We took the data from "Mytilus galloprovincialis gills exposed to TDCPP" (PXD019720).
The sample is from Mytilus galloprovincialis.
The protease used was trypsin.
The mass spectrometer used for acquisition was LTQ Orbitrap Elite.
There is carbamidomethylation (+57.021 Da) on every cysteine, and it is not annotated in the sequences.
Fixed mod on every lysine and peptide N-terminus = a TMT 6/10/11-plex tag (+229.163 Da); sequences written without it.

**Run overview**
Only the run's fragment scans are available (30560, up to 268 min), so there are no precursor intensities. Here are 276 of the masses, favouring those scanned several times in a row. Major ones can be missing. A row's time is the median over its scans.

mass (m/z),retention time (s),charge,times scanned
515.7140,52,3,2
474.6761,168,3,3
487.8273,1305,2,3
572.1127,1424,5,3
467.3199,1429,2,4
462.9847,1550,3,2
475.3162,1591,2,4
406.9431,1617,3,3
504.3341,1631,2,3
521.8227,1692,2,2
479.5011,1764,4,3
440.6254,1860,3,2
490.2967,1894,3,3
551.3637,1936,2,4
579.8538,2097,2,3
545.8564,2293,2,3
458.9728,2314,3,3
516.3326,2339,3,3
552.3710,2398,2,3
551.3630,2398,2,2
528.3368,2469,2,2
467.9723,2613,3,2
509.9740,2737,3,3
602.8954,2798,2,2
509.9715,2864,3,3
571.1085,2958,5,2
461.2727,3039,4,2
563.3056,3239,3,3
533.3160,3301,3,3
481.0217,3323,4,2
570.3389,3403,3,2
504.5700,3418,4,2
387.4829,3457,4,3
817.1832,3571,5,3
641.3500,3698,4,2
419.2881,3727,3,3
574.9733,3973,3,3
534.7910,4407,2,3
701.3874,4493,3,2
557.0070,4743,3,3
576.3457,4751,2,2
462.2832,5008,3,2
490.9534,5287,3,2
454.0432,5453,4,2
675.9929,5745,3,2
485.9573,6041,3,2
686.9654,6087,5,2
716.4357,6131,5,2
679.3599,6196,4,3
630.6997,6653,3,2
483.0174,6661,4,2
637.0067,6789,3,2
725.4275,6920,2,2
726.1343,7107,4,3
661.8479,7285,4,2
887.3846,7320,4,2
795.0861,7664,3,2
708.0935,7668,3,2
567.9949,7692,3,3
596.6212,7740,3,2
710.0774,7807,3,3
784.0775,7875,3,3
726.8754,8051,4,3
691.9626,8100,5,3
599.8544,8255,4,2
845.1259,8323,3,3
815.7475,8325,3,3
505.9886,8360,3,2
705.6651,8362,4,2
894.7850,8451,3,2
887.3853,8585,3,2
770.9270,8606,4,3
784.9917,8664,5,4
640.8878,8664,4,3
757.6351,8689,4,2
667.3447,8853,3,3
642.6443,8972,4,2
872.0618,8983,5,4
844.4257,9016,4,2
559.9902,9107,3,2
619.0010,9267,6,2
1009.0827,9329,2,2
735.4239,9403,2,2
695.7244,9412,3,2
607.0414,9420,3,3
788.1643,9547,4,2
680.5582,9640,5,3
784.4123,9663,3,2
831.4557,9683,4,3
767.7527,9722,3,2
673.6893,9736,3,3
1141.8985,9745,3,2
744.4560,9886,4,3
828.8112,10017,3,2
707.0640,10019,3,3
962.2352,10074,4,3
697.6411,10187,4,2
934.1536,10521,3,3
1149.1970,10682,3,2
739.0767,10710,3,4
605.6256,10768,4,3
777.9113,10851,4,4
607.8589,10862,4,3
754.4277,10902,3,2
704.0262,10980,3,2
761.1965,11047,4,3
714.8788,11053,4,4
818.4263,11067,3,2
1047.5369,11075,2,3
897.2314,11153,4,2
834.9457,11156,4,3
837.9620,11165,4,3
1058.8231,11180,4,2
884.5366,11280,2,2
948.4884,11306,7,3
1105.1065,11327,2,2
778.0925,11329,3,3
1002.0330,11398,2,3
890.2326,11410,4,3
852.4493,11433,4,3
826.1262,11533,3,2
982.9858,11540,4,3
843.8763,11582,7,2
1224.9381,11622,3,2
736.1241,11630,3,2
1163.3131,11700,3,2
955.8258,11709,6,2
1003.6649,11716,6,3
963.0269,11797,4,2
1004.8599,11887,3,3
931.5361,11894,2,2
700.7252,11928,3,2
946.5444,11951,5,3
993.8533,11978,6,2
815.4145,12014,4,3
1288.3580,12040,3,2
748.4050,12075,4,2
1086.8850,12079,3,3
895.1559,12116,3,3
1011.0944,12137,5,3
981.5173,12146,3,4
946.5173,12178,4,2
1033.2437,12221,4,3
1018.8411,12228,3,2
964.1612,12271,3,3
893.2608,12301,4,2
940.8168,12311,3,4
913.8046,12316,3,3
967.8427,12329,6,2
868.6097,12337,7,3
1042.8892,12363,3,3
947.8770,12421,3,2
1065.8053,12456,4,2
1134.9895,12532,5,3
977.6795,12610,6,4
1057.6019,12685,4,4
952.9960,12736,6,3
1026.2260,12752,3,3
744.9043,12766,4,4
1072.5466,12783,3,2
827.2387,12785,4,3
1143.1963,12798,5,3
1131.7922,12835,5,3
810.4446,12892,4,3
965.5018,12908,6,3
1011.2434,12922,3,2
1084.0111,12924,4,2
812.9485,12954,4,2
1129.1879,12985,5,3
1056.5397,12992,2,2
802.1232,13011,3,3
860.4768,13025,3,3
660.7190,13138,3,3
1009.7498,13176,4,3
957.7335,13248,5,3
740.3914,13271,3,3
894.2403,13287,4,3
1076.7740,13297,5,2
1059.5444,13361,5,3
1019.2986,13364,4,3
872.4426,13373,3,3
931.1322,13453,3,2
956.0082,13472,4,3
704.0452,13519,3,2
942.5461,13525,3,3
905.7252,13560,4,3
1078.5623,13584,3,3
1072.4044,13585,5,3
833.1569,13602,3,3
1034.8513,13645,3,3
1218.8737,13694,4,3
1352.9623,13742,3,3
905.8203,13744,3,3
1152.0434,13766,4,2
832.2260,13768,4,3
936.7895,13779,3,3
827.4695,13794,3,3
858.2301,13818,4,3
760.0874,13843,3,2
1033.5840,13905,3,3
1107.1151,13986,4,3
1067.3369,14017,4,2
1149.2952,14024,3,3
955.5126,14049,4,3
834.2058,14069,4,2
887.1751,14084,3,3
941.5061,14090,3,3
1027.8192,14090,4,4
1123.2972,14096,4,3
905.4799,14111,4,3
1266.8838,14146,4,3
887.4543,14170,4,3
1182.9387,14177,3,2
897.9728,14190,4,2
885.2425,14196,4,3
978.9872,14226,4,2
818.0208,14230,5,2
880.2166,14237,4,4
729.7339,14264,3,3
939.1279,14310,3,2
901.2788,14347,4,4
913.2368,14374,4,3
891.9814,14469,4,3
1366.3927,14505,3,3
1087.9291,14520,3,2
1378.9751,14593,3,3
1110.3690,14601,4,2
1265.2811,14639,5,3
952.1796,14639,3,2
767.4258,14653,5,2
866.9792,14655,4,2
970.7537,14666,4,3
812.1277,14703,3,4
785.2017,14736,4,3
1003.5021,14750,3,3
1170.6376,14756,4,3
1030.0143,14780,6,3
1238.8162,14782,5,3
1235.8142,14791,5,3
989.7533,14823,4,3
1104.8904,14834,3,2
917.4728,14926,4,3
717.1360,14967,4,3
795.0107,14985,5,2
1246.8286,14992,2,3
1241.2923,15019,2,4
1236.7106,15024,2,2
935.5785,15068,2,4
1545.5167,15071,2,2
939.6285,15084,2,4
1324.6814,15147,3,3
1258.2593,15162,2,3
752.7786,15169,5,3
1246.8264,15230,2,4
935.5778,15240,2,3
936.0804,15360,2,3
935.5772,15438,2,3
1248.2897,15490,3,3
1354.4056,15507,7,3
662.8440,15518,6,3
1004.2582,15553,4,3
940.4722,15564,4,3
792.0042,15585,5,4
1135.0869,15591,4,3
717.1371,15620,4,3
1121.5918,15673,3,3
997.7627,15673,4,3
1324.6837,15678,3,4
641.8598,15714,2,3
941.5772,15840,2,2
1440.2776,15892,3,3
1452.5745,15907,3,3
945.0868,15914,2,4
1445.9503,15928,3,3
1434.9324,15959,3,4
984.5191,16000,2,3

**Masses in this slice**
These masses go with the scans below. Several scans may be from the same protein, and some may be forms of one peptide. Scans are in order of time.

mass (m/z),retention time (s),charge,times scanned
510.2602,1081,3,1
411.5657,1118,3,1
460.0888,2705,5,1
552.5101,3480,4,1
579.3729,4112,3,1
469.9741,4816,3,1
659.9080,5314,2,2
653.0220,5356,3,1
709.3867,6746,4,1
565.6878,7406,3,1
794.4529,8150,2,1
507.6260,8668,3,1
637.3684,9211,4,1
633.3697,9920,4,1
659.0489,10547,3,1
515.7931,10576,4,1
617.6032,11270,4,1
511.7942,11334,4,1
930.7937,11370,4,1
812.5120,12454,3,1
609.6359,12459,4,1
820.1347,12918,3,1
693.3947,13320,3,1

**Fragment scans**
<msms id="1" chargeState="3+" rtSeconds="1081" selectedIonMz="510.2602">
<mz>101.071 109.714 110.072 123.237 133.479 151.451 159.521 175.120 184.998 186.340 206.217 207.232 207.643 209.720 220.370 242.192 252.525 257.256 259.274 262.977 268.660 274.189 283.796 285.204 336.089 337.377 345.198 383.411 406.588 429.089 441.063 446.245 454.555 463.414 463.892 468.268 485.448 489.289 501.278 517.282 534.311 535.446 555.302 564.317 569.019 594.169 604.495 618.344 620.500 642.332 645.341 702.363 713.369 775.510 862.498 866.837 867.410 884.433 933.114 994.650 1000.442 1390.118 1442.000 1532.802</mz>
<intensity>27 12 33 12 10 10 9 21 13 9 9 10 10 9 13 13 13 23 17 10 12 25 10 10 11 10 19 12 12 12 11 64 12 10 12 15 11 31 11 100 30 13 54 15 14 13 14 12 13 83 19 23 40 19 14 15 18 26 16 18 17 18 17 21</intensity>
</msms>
Best hit: DTAQGNASSGHVR
Assignment confidence: secure, 99%
Protein: RING finger protein 113A (MGAL_10B017780, A0A8B6D297)
Matched peaks:
101.071,imm Q
110.072,imm H
175.120,y1
274.189,y2
345.198,b1
446.245,b2
468.268,y4
489.289,a3
517.282,b3
555.302,y5
642.332,y6
645.341,b4
702.363,b5
713.369,y7
867.410,y9-NH3
884.433,y9

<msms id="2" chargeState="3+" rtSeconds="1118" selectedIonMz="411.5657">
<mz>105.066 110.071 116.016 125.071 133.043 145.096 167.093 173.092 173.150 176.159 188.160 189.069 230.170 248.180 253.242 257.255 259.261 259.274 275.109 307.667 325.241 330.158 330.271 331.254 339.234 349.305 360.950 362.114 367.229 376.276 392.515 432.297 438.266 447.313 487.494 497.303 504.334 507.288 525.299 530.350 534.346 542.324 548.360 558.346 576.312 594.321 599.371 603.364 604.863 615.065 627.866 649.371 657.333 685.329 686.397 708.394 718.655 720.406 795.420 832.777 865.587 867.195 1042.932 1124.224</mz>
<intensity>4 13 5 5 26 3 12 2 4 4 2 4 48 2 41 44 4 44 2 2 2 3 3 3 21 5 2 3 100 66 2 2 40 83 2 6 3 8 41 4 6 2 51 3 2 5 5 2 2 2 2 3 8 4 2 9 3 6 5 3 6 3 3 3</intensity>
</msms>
Best hit: HASCTAK
Assignment confidence: secure, 99%
Protein: Microtubule-associated protein 1 (MGAL_10B001951, A0A8B6FCP0)
Matched peaks:
110.071,imm H
133.043,imm C(cam)
145.096,internal TA-CO
173.092,internal TA
230.170,tag ion
339.234,a1
367.229,b1
376.276,y1
438.266,b2
447.313,y2
497.303,a3
507.288,b3-H2O
525.299,b3
530.350,y3-H2O
548.360,y3
657.333,a4
685.329,b4
708.394,y4
795.420,y5

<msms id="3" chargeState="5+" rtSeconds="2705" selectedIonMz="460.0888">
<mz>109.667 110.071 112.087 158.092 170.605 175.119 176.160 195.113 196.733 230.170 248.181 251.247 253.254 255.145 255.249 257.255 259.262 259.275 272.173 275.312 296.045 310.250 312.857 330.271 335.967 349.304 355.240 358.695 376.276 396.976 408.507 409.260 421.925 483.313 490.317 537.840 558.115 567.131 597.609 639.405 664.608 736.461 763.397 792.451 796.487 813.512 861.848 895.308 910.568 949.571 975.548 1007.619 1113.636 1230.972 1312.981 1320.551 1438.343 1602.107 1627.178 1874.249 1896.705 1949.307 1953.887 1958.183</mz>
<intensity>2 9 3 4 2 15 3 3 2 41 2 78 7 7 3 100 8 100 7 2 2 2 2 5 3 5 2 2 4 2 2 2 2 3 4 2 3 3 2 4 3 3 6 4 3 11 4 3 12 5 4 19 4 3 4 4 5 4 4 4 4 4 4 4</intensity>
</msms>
Best hit: KEESKPPPSKPR
Assignment confidence: probable, 90%
Protein: Microtubule-associated protein 1 (MGAL_10B001951, A0A8B6FCP0)
Matched peaks:
112.087,imm R-NH3
158.092,y1-NH3
175.119,y1
230.170,tag ion
255.145,y2-NH3
272.173,y2
796.487,y5-NH3
813.512,y5
910.568,y6
1007.619,y7

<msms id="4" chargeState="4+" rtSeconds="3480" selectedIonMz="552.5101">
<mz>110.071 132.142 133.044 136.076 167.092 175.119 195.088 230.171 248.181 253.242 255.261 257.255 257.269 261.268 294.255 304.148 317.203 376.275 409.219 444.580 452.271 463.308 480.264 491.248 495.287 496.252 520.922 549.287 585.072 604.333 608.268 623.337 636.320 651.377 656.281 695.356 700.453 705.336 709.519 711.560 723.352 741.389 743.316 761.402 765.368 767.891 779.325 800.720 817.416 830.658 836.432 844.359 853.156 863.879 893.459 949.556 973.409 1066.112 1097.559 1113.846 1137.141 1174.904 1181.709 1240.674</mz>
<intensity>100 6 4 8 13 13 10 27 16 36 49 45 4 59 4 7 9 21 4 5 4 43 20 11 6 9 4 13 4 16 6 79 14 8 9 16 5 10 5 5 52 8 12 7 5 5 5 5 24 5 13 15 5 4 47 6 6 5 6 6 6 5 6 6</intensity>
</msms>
Best hit: CTIHLQDHETSCSAYR
Assignment confidence: secure, 99%
Protein: Microtubule-associated protein 1 (MGAL_10B001951, A0A8B6FCP0)
Matched peaks:
110.071,imm H
133.044,imm C(cam)
136.076,imm Y
175.119,y1
230.171,tag ion
409.219,y3
491.248,b2
496.252,y4
549.287,b7^2+
604.333,b3
656.281,y5
741.389,b4
743.316,y6
844.359,y7
973.409,y8
1097.559,b7

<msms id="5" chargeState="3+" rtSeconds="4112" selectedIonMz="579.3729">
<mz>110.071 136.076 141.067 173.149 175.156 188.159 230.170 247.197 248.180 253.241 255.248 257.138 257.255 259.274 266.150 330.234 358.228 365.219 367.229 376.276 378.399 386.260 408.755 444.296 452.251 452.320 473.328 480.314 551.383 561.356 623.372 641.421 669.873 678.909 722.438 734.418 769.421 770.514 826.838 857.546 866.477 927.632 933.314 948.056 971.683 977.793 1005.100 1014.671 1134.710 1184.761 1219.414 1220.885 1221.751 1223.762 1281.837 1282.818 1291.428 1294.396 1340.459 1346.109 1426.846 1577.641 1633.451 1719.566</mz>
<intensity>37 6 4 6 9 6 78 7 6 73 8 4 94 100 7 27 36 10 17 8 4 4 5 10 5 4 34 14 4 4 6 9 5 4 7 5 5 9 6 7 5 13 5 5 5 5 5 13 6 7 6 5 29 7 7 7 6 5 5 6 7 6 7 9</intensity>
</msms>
Best hit: QPPAVSPKPK
Assignment confidence: secure, 99%
Protein: PDZ domain-containing protein (MGAL_10B022842, A0A8B6DX56)
Matched peaks:
230.170,tag ion
330.234,a1
358.228,b1
376.276,y1
473.328,y2
623.372,b4
641.421,y8^2+
722.438,b5
927.632,y4
1014.671,y5
1184.761,y7
1281.837,y8

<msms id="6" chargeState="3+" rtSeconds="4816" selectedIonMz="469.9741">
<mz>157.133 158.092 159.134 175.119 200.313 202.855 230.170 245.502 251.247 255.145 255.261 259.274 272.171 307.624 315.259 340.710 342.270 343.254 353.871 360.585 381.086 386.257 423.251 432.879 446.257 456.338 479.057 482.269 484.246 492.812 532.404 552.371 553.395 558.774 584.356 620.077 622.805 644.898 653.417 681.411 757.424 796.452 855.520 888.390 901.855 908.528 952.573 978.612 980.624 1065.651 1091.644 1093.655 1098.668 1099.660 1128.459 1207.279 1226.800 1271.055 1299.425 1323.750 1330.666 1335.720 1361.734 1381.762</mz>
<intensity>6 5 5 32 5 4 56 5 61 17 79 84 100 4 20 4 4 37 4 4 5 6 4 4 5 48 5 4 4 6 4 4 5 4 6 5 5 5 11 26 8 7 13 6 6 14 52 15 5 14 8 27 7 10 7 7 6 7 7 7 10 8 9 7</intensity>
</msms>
Best hit: ILPPKEPR
Assignment confidence: secure, 98%
Protein: Cofilin (MGAL_10B014486, A0A8B6CVU1)
Matched peaks:
158.092,y1-NH3
175.119,y1
230.170,tag ion
255.145,y2-NH3
272.171,y2
315.259,a1
343.254,b1
456.338,b2
552.371,internal PPK
553.395,b3
584.356,internal PKE
681.411,internal PPKE
855.520,y5
952.573,y6
1065.651,y7

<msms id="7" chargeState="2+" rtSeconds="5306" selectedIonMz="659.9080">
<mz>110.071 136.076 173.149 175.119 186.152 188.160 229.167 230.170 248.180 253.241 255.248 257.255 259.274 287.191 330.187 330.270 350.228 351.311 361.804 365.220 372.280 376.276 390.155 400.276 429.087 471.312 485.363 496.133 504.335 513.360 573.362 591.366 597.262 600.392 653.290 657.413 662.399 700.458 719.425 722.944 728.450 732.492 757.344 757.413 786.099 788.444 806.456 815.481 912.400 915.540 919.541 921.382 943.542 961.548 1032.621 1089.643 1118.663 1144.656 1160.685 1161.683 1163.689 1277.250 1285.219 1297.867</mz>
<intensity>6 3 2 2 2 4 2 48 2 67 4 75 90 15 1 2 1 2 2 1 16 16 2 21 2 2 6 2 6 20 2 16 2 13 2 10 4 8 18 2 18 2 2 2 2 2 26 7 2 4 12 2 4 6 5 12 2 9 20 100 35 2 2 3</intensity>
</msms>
Best hit: GLLSGASQK
Assignment confidence: secure, 99%
Protein: Splicing factor 3B subunit 3 (MGAL_10B030098, A0A8B6HHU2)
Matched peaks:
230.170,tag ion
287.191,b1
372.280,a2
376.276,y1
400.276,b2
485.363,a3
504.335,y2
513.360,b3
591.366,y3
600.392,b4
657.413,b5
662.399,y4
700.458,a6
719.425,y5
728.450,b6
788.444,y6-H2O
806.456,y6
815.481,b7
915.540,a8
919.541,y7
943.542,b8
1032.621,y8

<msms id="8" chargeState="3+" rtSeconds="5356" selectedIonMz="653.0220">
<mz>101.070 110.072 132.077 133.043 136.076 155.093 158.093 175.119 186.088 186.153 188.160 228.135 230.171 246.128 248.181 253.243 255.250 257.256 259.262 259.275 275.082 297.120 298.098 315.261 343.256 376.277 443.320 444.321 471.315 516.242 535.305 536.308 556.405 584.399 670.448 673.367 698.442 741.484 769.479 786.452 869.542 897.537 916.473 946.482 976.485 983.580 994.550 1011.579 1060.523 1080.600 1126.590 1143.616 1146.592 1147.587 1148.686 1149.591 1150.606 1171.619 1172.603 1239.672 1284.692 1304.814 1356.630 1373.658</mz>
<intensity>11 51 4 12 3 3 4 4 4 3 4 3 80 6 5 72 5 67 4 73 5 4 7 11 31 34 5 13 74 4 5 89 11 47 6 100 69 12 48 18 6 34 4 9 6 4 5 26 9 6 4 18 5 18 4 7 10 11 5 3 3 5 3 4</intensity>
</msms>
Best hit: LQINAQNCIHCK
Assignment confidence: secure, 99%
Protein: Electron transfer flavoprotein-ubiquinone oxidoreductase (MGAL_10B066742, A0A8B6ECM9)
Matched peaks:
101.070,imm Q
110.072,imm H
133.043,imm C(cam)
158.093,internal NA-CO
186.088,internal NA
228.135,internal IN
230.171,tag ion
275.082,internal NC
298.098,internal HC
315.261,a1
343.256,b1
376.277,y1
443.320,a2
471.315,b2
536.308,y2
556.405,a3
584.399,b3
670.448,a4
673.367,y3
698.442,b4
741.484,a5
769.479,b5
786.452,y4
869.542,a6
897.537,b6
946.482,y5
983.580,a7
994.550,b7-NH3
1011.579,b7
1060.523,y6
1143.616,a8
1171.619,b8
1284.692,b9
1356.630,y9-NH3
1373.658,y9

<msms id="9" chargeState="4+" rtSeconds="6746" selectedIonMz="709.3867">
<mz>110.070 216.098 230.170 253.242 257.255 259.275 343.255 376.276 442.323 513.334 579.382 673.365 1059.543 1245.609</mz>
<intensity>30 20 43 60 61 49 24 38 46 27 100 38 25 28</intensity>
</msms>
Best hit: IVHPGTTNLITNVGESGEICHK
Assignment confidence: probable, 90%
Protein: Uncharacterized protein (MGAL_10B016429, A0A8B6CE69)
Matched peaks:
110.070,imm H
216.098,internal TN
230.170,tag ion
343.255,b1
376.276,y1
442.323,b2
513.334,y2
579.382,b3
673.365,y3
1059.543,y7
1245.609,y9

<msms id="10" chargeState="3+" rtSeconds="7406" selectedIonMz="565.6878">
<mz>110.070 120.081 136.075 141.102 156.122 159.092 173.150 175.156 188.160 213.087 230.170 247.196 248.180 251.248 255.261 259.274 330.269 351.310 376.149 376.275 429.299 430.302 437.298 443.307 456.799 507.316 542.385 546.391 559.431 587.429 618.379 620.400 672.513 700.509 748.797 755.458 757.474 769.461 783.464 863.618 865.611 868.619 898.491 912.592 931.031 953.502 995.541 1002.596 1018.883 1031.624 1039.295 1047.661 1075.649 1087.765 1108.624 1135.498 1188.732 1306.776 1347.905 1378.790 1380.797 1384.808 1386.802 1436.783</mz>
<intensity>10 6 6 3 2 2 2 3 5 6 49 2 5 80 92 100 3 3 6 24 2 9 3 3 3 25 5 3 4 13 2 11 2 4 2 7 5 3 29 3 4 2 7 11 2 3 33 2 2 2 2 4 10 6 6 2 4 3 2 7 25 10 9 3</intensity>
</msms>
Best hit: KLPDYLMK
Assignment confidence: secure, 99%
Protein: Mitochondria-eating protein (MGAL_10B062570, A0A8B6BF25)
Matched peaks:
136.075,imm Y
230.170,tag ion
376.149,internal PDY
376.275,y1
456.799,b4^2+
507.316,y2
559.431,a1
587.429,b1
620.400,y3
672.513,a2
700.509,b2
783.464,y4
898.491,y5
912.592,b4
995.541,y6
1047.661,a5
1075.649,b5
1108.624,y7
1188.732,b6

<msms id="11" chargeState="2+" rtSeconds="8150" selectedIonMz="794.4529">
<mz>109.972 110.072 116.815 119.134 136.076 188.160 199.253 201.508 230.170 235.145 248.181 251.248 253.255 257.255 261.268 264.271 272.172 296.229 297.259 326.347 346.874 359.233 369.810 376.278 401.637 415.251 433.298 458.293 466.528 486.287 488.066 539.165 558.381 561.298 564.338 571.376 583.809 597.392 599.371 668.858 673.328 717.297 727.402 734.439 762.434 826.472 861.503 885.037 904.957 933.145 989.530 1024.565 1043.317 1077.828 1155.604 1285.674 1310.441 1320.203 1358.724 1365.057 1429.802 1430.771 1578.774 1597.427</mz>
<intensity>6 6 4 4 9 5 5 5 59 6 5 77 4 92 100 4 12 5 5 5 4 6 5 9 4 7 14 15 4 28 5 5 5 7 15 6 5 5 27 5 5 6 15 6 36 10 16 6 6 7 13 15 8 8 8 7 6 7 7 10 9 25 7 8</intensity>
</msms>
Best hit: AGGAIYVYMGK
Assignment confidence: secure, 99%
Protein: Integrin alpha 6 (MGAL_10B046847, A0A8B6EP64)
Matched peaks:
136.076,imm Y
230.170,tag ion
376.278,y1
415.251,b3
433.298,y2
458.293,a4
486.287,b4
564.338,y3
571.376,a5
599.371,b5
727.402,y4
734.439,a6
762.434,b6
826.472,y5
861.503,b7
989.530,y6
1024.565,b8
1155.604,b9

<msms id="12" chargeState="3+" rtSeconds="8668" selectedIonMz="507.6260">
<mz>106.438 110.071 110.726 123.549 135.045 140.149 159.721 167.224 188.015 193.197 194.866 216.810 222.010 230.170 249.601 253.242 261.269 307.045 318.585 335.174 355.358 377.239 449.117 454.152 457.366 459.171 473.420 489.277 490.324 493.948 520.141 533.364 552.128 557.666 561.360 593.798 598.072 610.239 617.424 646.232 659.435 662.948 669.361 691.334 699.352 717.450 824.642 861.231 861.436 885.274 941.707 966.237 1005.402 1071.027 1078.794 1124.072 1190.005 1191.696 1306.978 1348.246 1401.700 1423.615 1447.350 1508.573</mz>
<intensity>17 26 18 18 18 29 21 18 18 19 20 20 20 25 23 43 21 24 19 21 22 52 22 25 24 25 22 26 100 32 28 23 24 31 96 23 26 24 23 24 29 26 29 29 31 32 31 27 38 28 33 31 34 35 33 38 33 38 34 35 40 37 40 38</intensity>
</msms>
Best hit: FLAVGLSDNTVR
Assignment confidence: secure, 99%
Protein: Splicing factor 3B subunit 3 (MGAL_10B030098, A0A8B6HHU2)
Matched peaks:
230.170,tag ion
377.239,b1
489.277,y4
490.324,b2
533.364,a3
561.360,b3
691.334,y6
717.450,b5
861.436,y8

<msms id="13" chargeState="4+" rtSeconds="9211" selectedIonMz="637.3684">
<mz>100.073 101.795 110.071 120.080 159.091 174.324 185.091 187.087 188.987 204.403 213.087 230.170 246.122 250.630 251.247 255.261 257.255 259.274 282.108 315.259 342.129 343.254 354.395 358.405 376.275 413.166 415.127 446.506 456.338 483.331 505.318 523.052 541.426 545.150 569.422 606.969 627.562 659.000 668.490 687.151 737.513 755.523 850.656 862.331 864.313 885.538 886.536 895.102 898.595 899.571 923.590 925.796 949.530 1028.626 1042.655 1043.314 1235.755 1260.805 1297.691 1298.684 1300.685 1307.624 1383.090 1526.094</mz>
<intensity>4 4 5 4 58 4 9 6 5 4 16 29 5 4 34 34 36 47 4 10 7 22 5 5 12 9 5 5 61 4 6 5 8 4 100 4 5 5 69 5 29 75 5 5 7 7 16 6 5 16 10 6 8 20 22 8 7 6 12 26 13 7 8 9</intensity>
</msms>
Best hit: IILVSWSPDEAPM(ox)KEK
Assignment confidence: secure, 99%
Protein: Cofilin (MGAL_10B014486, A0A8B6CVU1)
Matched peaks:
159.091,imm W
185.091,internal SP
213.087,internal PD
230.170,tag ion
315.259,a1
342.129,internal PDE
343.254,b1
376.275,y1
413.166,internal PDEA
456.338,b2
505.318,y2
541.426,a3
569.422,b3
668.490,b4
737.513,b5-H2O
755.523,b5
923.590,b6-H2O
1028.626,b7

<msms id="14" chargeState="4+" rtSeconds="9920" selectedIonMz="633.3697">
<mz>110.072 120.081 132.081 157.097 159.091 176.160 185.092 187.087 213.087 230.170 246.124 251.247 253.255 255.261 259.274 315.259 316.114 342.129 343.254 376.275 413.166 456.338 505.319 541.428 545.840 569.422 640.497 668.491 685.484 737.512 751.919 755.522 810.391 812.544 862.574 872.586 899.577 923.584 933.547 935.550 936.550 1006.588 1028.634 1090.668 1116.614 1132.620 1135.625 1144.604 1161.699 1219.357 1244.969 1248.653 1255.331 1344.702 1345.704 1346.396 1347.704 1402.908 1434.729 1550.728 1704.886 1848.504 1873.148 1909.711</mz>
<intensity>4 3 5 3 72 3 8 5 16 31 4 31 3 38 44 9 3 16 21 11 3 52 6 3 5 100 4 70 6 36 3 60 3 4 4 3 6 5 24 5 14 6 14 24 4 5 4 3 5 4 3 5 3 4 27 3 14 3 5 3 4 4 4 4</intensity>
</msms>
Relative to scan 13, this peptide measures about 15.99 Da lighter. Recurring here: that scan's b1, b2, b3, b4, b5, b7, y1 and y2.
Best hit: IILVSWSPDEAPMKEK
Assignment confidence: secure, 99%
Protein: Cofilin (MGAL_10B014486, A0A8B6CVU1)
Matched peaks:
157.097,internal SP-CO
159.091,imm W
185.092,internal SP
213.087,internal PD
230.170,tag ion
315.259,a1
316.114,internal DEA
342.129,internal PDE
343.254,b1
376.275,y1
413.166,internal PDEA
456.338,b2
505.319,y2
541.428,a3
545.840,y5^2+
569.422,b3
640.497,a4
668.491,b4
737.512,b5-H2O
751.919,y9^2+
755.522,b5
862.574,y3
923.584,b6-H2O
1028.634,b7
1090.668,y5
1161.699,y6

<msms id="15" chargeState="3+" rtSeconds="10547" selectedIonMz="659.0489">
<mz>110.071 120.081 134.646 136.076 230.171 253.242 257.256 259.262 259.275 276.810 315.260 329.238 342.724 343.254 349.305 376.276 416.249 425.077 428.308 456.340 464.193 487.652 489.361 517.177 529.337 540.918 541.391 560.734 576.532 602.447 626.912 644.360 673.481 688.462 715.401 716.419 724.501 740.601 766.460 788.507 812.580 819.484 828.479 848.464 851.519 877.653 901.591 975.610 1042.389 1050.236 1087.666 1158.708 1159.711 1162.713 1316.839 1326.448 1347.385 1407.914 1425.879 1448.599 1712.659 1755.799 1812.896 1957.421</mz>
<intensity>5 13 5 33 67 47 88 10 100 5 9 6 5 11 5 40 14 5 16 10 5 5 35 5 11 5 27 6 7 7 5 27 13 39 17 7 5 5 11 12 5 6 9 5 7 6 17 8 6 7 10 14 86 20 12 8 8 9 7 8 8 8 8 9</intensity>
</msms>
Best hit: VVLFYQETGGYLK
Assignment confidence: secure, 99%
Protein: Integrin alpha 6 (MGAL_10B046847, A0A8B6EP64)
Matched peaks:
120.081,imm F
136.076,imm Y
230.171,tag ion
329.238,b1
376.276,y1
428.308,b2
489.361,y2
541.391,b3
688.462,b4
766.460,y5
851.519,b5
Likely co-fragmented peptide: WIDAILK (2+, m/z 658.92): b2 529.337, y3 602.447, b3 644.360, y4 673.481, b4 715.401, y5 788.507, b5 828.479, y6 901.591

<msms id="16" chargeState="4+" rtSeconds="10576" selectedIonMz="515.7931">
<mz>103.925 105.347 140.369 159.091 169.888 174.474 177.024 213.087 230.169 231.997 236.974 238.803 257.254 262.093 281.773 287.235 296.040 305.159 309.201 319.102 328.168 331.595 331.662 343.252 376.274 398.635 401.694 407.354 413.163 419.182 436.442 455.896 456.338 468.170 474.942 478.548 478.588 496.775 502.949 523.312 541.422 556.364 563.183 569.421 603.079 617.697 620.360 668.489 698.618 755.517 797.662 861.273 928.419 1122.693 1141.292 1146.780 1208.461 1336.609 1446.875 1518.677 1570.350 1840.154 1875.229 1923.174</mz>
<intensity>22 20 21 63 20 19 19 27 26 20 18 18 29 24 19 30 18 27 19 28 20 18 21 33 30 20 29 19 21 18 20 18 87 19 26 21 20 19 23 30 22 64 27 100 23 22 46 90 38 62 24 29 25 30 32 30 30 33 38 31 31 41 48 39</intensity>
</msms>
Against scan 13, the neutral mass is about 486.30 Da lighter. The peaks in common include that scan's b1, b2, b3, b4, b5 and y1.
Best hit: IILVSWSPDEAPM(ox)K
Assignment confidence: secure, 99%
Protein: Cofilin (MGAL_10B014486, A0A8B6CVU1)
Matched peaks:
159.091,imm W
230.169,tag ion
343.252,b1
376.274,y1
413.163,internal PDEA
456.338,b2
523.312,y2
541.422,a3
556.364,y3-CH4SO
569.421,b3
620.360,y3
668.489,b4
755.517,b5

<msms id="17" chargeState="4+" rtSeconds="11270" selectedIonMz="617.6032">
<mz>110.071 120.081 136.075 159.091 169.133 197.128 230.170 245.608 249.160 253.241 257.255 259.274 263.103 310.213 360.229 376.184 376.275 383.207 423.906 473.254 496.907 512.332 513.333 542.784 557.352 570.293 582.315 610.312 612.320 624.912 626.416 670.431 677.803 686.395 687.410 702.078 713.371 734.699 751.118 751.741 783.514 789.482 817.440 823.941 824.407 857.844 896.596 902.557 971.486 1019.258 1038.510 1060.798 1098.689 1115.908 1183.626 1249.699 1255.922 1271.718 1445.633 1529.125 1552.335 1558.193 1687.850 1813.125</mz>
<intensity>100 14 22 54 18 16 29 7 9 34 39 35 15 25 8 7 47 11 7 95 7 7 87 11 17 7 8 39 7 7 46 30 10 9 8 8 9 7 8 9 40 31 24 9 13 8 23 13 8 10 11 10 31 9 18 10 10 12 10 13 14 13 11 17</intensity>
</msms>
Best hit: AGDHVDFIVWPVLYLHK
Assignment confidence: secure, 99%
Protein: Mitochondria-eating protein (MGAL_10B062570, A0A8B6BF25)
Matched peaks:
110.071,imm H
120.081,imm F
136.075,imm Y
159.091,imm W
169.133,internal PV-CO
197.128,internal PV
230.170,tag ion
263.103,internal DF
310.213,internal PVL
360.229,internal FIV
376.184,internal DFI
376.275,y1
383.207,internal VWP
473.254,b3
513.333,y2
542.784,b8^2+
582.315,a4
610.312,b4
626.416,y3
789.482,y4
824.407,b6
902.557,y5
1098.689,y7
1183.626,b9

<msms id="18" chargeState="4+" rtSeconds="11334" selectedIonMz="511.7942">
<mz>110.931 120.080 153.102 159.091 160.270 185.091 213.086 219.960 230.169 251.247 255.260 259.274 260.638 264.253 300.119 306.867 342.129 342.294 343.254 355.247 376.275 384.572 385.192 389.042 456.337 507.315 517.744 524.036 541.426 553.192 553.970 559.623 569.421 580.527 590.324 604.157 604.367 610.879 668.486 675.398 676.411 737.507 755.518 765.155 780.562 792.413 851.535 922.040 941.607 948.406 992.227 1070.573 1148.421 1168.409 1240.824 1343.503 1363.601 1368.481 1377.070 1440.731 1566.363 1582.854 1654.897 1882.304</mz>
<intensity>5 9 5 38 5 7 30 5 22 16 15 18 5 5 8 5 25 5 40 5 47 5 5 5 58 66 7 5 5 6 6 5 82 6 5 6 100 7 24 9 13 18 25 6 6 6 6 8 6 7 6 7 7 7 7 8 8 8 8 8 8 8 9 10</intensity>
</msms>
Compared with scan 16, the neutral mass is about 16.00 Da lighter. The peaks in common include that scan's b1, b2, b3, b4, b5 and y1. Moved by the same mass: that scan's y2 to 507.315, y3 to 604.367.
Best hit: IILVSWSPDEAPMK
Assignment confidence: secure, 99%
Protein: Cofilin (MGAL_10B014486, A0A8B6CVU1)
Matched peaks:
159.091,imm W
185.091,internal SP
213.086,internal PD
230.169,tag ion
300.119,internal SPD
342.129,internal PDE
343.254,b1
376.275,y1
456.337,b2
507.315,y2
541.426,a3
569.421,b3
604.367,y3
668.486,b4
675.398,y4
737.507,b5-H2O
755.518,b5
941.607,b6

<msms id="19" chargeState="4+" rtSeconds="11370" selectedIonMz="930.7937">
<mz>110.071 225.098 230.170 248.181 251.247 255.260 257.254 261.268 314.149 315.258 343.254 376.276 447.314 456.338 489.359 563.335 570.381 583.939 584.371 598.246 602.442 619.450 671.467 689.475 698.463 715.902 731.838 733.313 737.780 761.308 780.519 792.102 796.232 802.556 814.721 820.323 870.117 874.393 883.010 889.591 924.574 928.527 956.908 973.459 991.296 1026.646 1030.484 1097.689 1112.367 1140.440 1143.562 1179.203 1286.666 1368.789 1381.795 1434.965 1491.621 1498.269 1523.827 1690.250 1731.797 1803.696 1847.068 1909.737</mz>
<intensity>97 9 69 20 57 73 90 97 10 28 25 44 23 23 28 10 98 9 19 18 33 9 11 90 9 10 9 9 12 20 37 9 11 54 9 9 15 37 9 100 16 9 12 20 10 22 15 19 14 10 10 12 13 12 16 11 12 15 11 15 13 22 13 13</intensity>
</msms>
Best hit: IINPISGQTLDKISLEQNEAAHSISLLK
Assignment confidence: secure, 99%
Protein: Splicing factor 3B subunit 3 (MGAL_10B030098, A0A8B6HHU2)
Matched peaks:
110.071,imm H
225.098,internal HS
230.170,tag ion
315.258,a1
343.254,b1
376.276,y1
456.338,b2
489.359,y2
570.381,b3
602.442,y3
671.467,y4-H2O
689.475,y4
780.519,b5
802.556,y5
889.591,y6
924.574,b7
1026.646,y7
1097.689,y8
1381.795,b11

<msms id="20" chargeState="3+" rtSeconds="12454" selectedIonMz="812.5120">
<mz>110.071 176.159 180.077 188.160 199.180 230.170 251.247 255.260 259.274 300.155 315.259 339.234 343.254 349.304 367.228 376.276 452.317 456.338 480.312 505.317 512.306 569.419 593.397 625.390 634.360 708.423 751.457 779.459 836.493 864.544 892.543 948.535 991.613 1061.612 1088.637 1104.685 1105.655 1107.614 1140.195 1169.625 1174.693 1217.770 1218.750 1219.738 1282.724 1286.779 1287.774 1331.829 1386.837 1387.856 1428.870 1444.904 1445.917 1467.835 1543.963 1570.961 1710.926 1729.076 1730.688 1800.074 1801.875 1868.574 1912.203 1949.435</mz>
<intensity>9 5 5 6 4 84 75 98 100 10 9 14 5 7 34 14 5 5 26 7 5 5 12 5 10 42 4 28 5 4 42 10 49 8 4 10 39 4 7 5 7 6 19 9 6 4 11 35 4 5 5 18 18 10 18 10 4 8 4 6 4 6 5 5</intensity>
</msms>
Best hit: HLLDALVLLINKEEK
Assignment confidence: secure, 99%
Protein: Cofilin (MGAL_10B014486, A0A8B6CVU1)
Matched peaks:
110.071,imm H
230.170,tag ion
300.155,internal LDA
339.234,a1
367.228,b1
376.276,y1
452.317,a2
480.312,b2
505.317,y2
593.397,b3
634.360,y3
708.423,b4
779.459,b5
864.544,y11^2+
892.543,b6
991.613,b7
1088.637,y5-NH3
1104.685,b8
1105.655,y5
1217.770,b9
1218.750,y6
1331.829,y7
1444.904,b11
1445.917,b11 isotope
1543.963,y9

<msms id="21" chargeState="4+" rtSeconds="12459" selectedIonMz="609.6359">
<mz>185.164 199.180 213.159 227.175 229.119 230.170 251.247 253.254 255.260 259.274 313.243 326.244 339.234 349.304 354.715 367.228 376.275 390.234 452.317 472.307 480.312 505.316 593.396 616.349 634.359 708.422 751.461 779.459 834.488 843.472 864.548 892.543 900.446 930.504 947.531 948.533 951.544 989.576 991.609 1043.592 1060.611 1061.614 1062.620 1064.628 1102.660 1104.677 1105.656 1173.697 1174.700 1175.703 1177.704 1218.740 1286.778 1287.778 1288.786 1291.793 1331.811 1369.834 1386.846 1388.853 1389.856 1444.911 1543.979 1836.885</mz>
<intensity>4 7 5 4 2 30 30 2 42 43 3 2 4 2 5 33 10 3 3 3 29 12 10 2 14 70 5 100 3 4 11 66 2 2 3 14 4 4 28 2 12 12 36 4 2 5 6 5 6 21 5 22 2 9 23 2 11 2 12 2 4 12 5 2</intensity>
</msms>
The same neutral mass as scan 20, in a different charge state and at about the same time. Shared peaks include that scan's b11, y1, y2, y3, y5, y6, y9 and y11^2+.
Best hit: HLLDALVLLINKEEK
Assignment confidence: secure, 99%
Protein: Cofilin (MGAL_10B014486, A0A8B6CVU1)
Matched peaks:
185.164,internal LV-CO
199.180,internal LL-CO
213.159,internal LV
227.175,internal LL
229.119,internal LD
230.170,tag ion
326.244,internal LVL
339.234,a1
354.715,b4^2+
367.228,b1
376.275,y1
390.234,b5^2+
452.317,a2
472.307,internal NK
480.312,b2
505.316,y2
593.396,b3
616.349,y3-H2O
634.359,y3
708.422,b4
751.461,a5
779.459,b5
864.548,y11^2+
892.543,b6
991.609,b7
1105.656,y5
1218.740,y6
1444.911,b11
1543.979,y9

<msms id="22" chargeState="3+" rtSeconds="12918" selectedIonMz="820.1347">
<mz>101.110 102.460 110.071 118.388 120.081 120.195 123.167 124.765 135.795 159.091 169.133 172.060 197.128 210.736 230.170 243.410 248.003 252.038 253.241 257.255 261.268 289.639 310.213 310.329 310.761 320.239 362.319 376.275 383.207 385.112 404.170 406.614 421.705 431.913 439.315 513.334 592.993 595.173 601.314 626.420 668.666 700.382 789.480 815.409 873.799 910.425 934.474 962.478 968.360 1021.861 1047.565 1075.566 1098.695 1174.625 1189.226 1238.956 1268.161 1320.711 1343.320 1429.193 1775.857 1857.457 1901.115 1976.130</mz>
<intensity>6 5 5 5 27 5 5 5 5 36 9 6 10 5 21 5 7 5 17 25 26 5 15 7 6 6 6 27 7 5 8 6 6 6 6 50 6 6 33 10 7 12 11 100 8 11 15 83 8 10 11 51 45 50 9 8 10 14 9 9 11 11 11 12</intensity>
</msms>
Best hit: AGDQVDFIVWPVLYLHK
Assignment confidence: secure, 99%
Protein: a variant or close relative of Mitochondria-eating protein (MGAL_10B062570, A0A8B6BF25)
Matched peaks:
110.071,imm H
120.081,imm F
159.091,imm W
169.133,internal PV-CO
197.128,internal PV
230.170,tag ion
310.213,internal PVL
376.275,y1
383.207,internal VWP
513.334,y2
601.314,b4
626.420,y3
700.382,b5
789.480,y4
815.409,b6
962.478,b7
1047.565,a8
1075.566,b8
1098.695,y7
1174.625,b9

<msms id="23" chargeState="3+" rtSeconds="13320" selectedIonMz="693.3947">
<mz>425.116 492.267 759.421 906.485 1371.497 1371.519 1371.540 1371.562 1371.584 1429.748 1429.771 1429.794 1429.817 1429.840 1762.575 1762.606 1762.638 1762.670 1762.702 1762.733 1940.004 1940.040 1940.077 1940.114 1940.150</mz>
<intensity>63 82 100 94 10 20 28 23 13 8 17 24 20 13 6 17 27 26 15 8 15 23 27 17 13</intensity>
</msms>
Best hit: FDPGLFLQAIQNEK
Assignment confidence: uncertain, 45%
Protein: Uncharacterized protein (MGAL_10B016429, A0A8B6CE69), if the peptide is right
Matched peaks:
492.267,b2
759.421,b5
906.485,b6

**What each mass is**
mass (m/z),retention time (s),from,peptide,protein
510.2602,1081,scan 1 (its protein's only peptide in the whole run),DTAQGNASSGHVR,RING finger protein 113A (A0A8B6D297) (rests on one peptide)
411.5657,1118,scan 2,HASCTAK,Microtubule-associated protein 1 (A0A8B6FCP0)
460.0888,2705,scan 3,KEESKPPPSKPR,Microtubule-associated protein 1 (A0A8B6FCP0)
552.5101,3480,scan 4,CTIHLQDHETSCSAYR,Microtubule-associated protein 1 (A0A8B6FCP0)
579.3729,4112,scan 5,QPPAVSPKPK,PDZ domain-containing protein (A0A8B6DX56)
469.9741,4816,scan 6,ILPPKEPR,Cofilin (A0A8B6CVU1)
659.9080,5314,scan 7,GLLSGASQK,Splicing factor 3B subunit 3 (A0A8B6HHU2)
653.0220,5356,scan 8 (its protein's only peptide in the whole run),LQINAQNCIHCK,Electron transfer flavoprotein-ubiquinone oxidoreductase (A0A8B6ECM9) (rests on one peptide)
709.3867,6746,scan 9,IVHPGTTNLITNVGESGEICHK,Uncharacterized protein (A0A8B6CE69)
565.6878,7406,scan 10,KLPDYLMK,Mitochondria-eating protein (A0A8B6BF25)
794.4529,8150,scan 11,AGGAIYVYMGK,Integrin alpha 6 (A0A8B6EP64)
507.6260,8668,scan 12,FLAVGLSDNTVR,Splicing factor 3B subunit 3 (A0A8B6HHU2)
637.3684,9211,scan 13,IILVSWSPDEAPM(ox)KEK,Cofilin (A0A8B6CVU1)
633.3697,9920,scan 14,IILVSWSPDEAPMKEK,Cofilin (A0A8B6CVU1)
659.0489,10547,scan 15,VVLFYQETGGYLK,Integrin alpha 6 (A0A8B6EP64)
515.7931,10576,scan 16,IILVSWSPDEAPM(ox)K,Cofilin (A0A8B6CVU1)
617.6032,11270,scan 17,AGDHVDFIVWPVLYLHK,Mitochondria-eating protein (A0A8B6BF25)
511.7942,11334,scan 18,IILVSWSPDEAPMK,Cofilin (A0A8B6CVU1)
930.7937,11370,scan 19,IINPISGQTLDKISLEQNEAAHSISLLK,Splicing factor 3B subunit 3 (A0A8B6HHU2)
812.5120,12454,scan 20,HLLDALVLLINKEEK,Cofilin (A0A8B6CVU1)
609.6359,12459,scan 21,HLLDALVLLINKEEK,Cofilin (A0A8B6CVU1)
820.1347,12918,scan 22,AGDQVDFIVWPVLYLHK,a variant or close relative of Mitochondria-eating protein (A0A8B6BF25)
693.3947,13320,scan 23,FDPGLFLQAIQNEK (only a guess),"Uncharacterized protein (A0A8B6CE69), if the peptide is right"

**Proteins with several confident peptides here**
- Scans 2, 3 and 4: 3 peptides of Microtubule-associated protein 1 (MGAL_10B001951, A0A8B6FCP0). These scans cover residues 480-486, 559-570 and 1511-1526 of its 1529 residues.
- Scans 6, 13, 14, 16, 18, 20 and 21: 4 peptides of Cofilin (MGAL_10B014486, A0A8B6CVU1). These scans cover residues 28-42, 64-71 and 90-105 of its 146 residues.
- Scans 7, 12 and 19: 3 peptides of Splicing factor 3B subunit 3 (MGAL_10B030098, A0A8B6HHU2). These scans cover residues 471-482, 735-762 and 947-955 of its 1070 residues.
- Scans 10, 17 and 22: 3 peptides of Mitochondria-eating protein (MGAL_10B062570, A0A8B6BF25) or of its close relatives.
- Scans 11 and 15: 2 peptides of Integrin alpha 6 (MGAL_10B046847, A0A8B6EP64). These scans cover residues 254-266 and 312-322 of its 640 residues.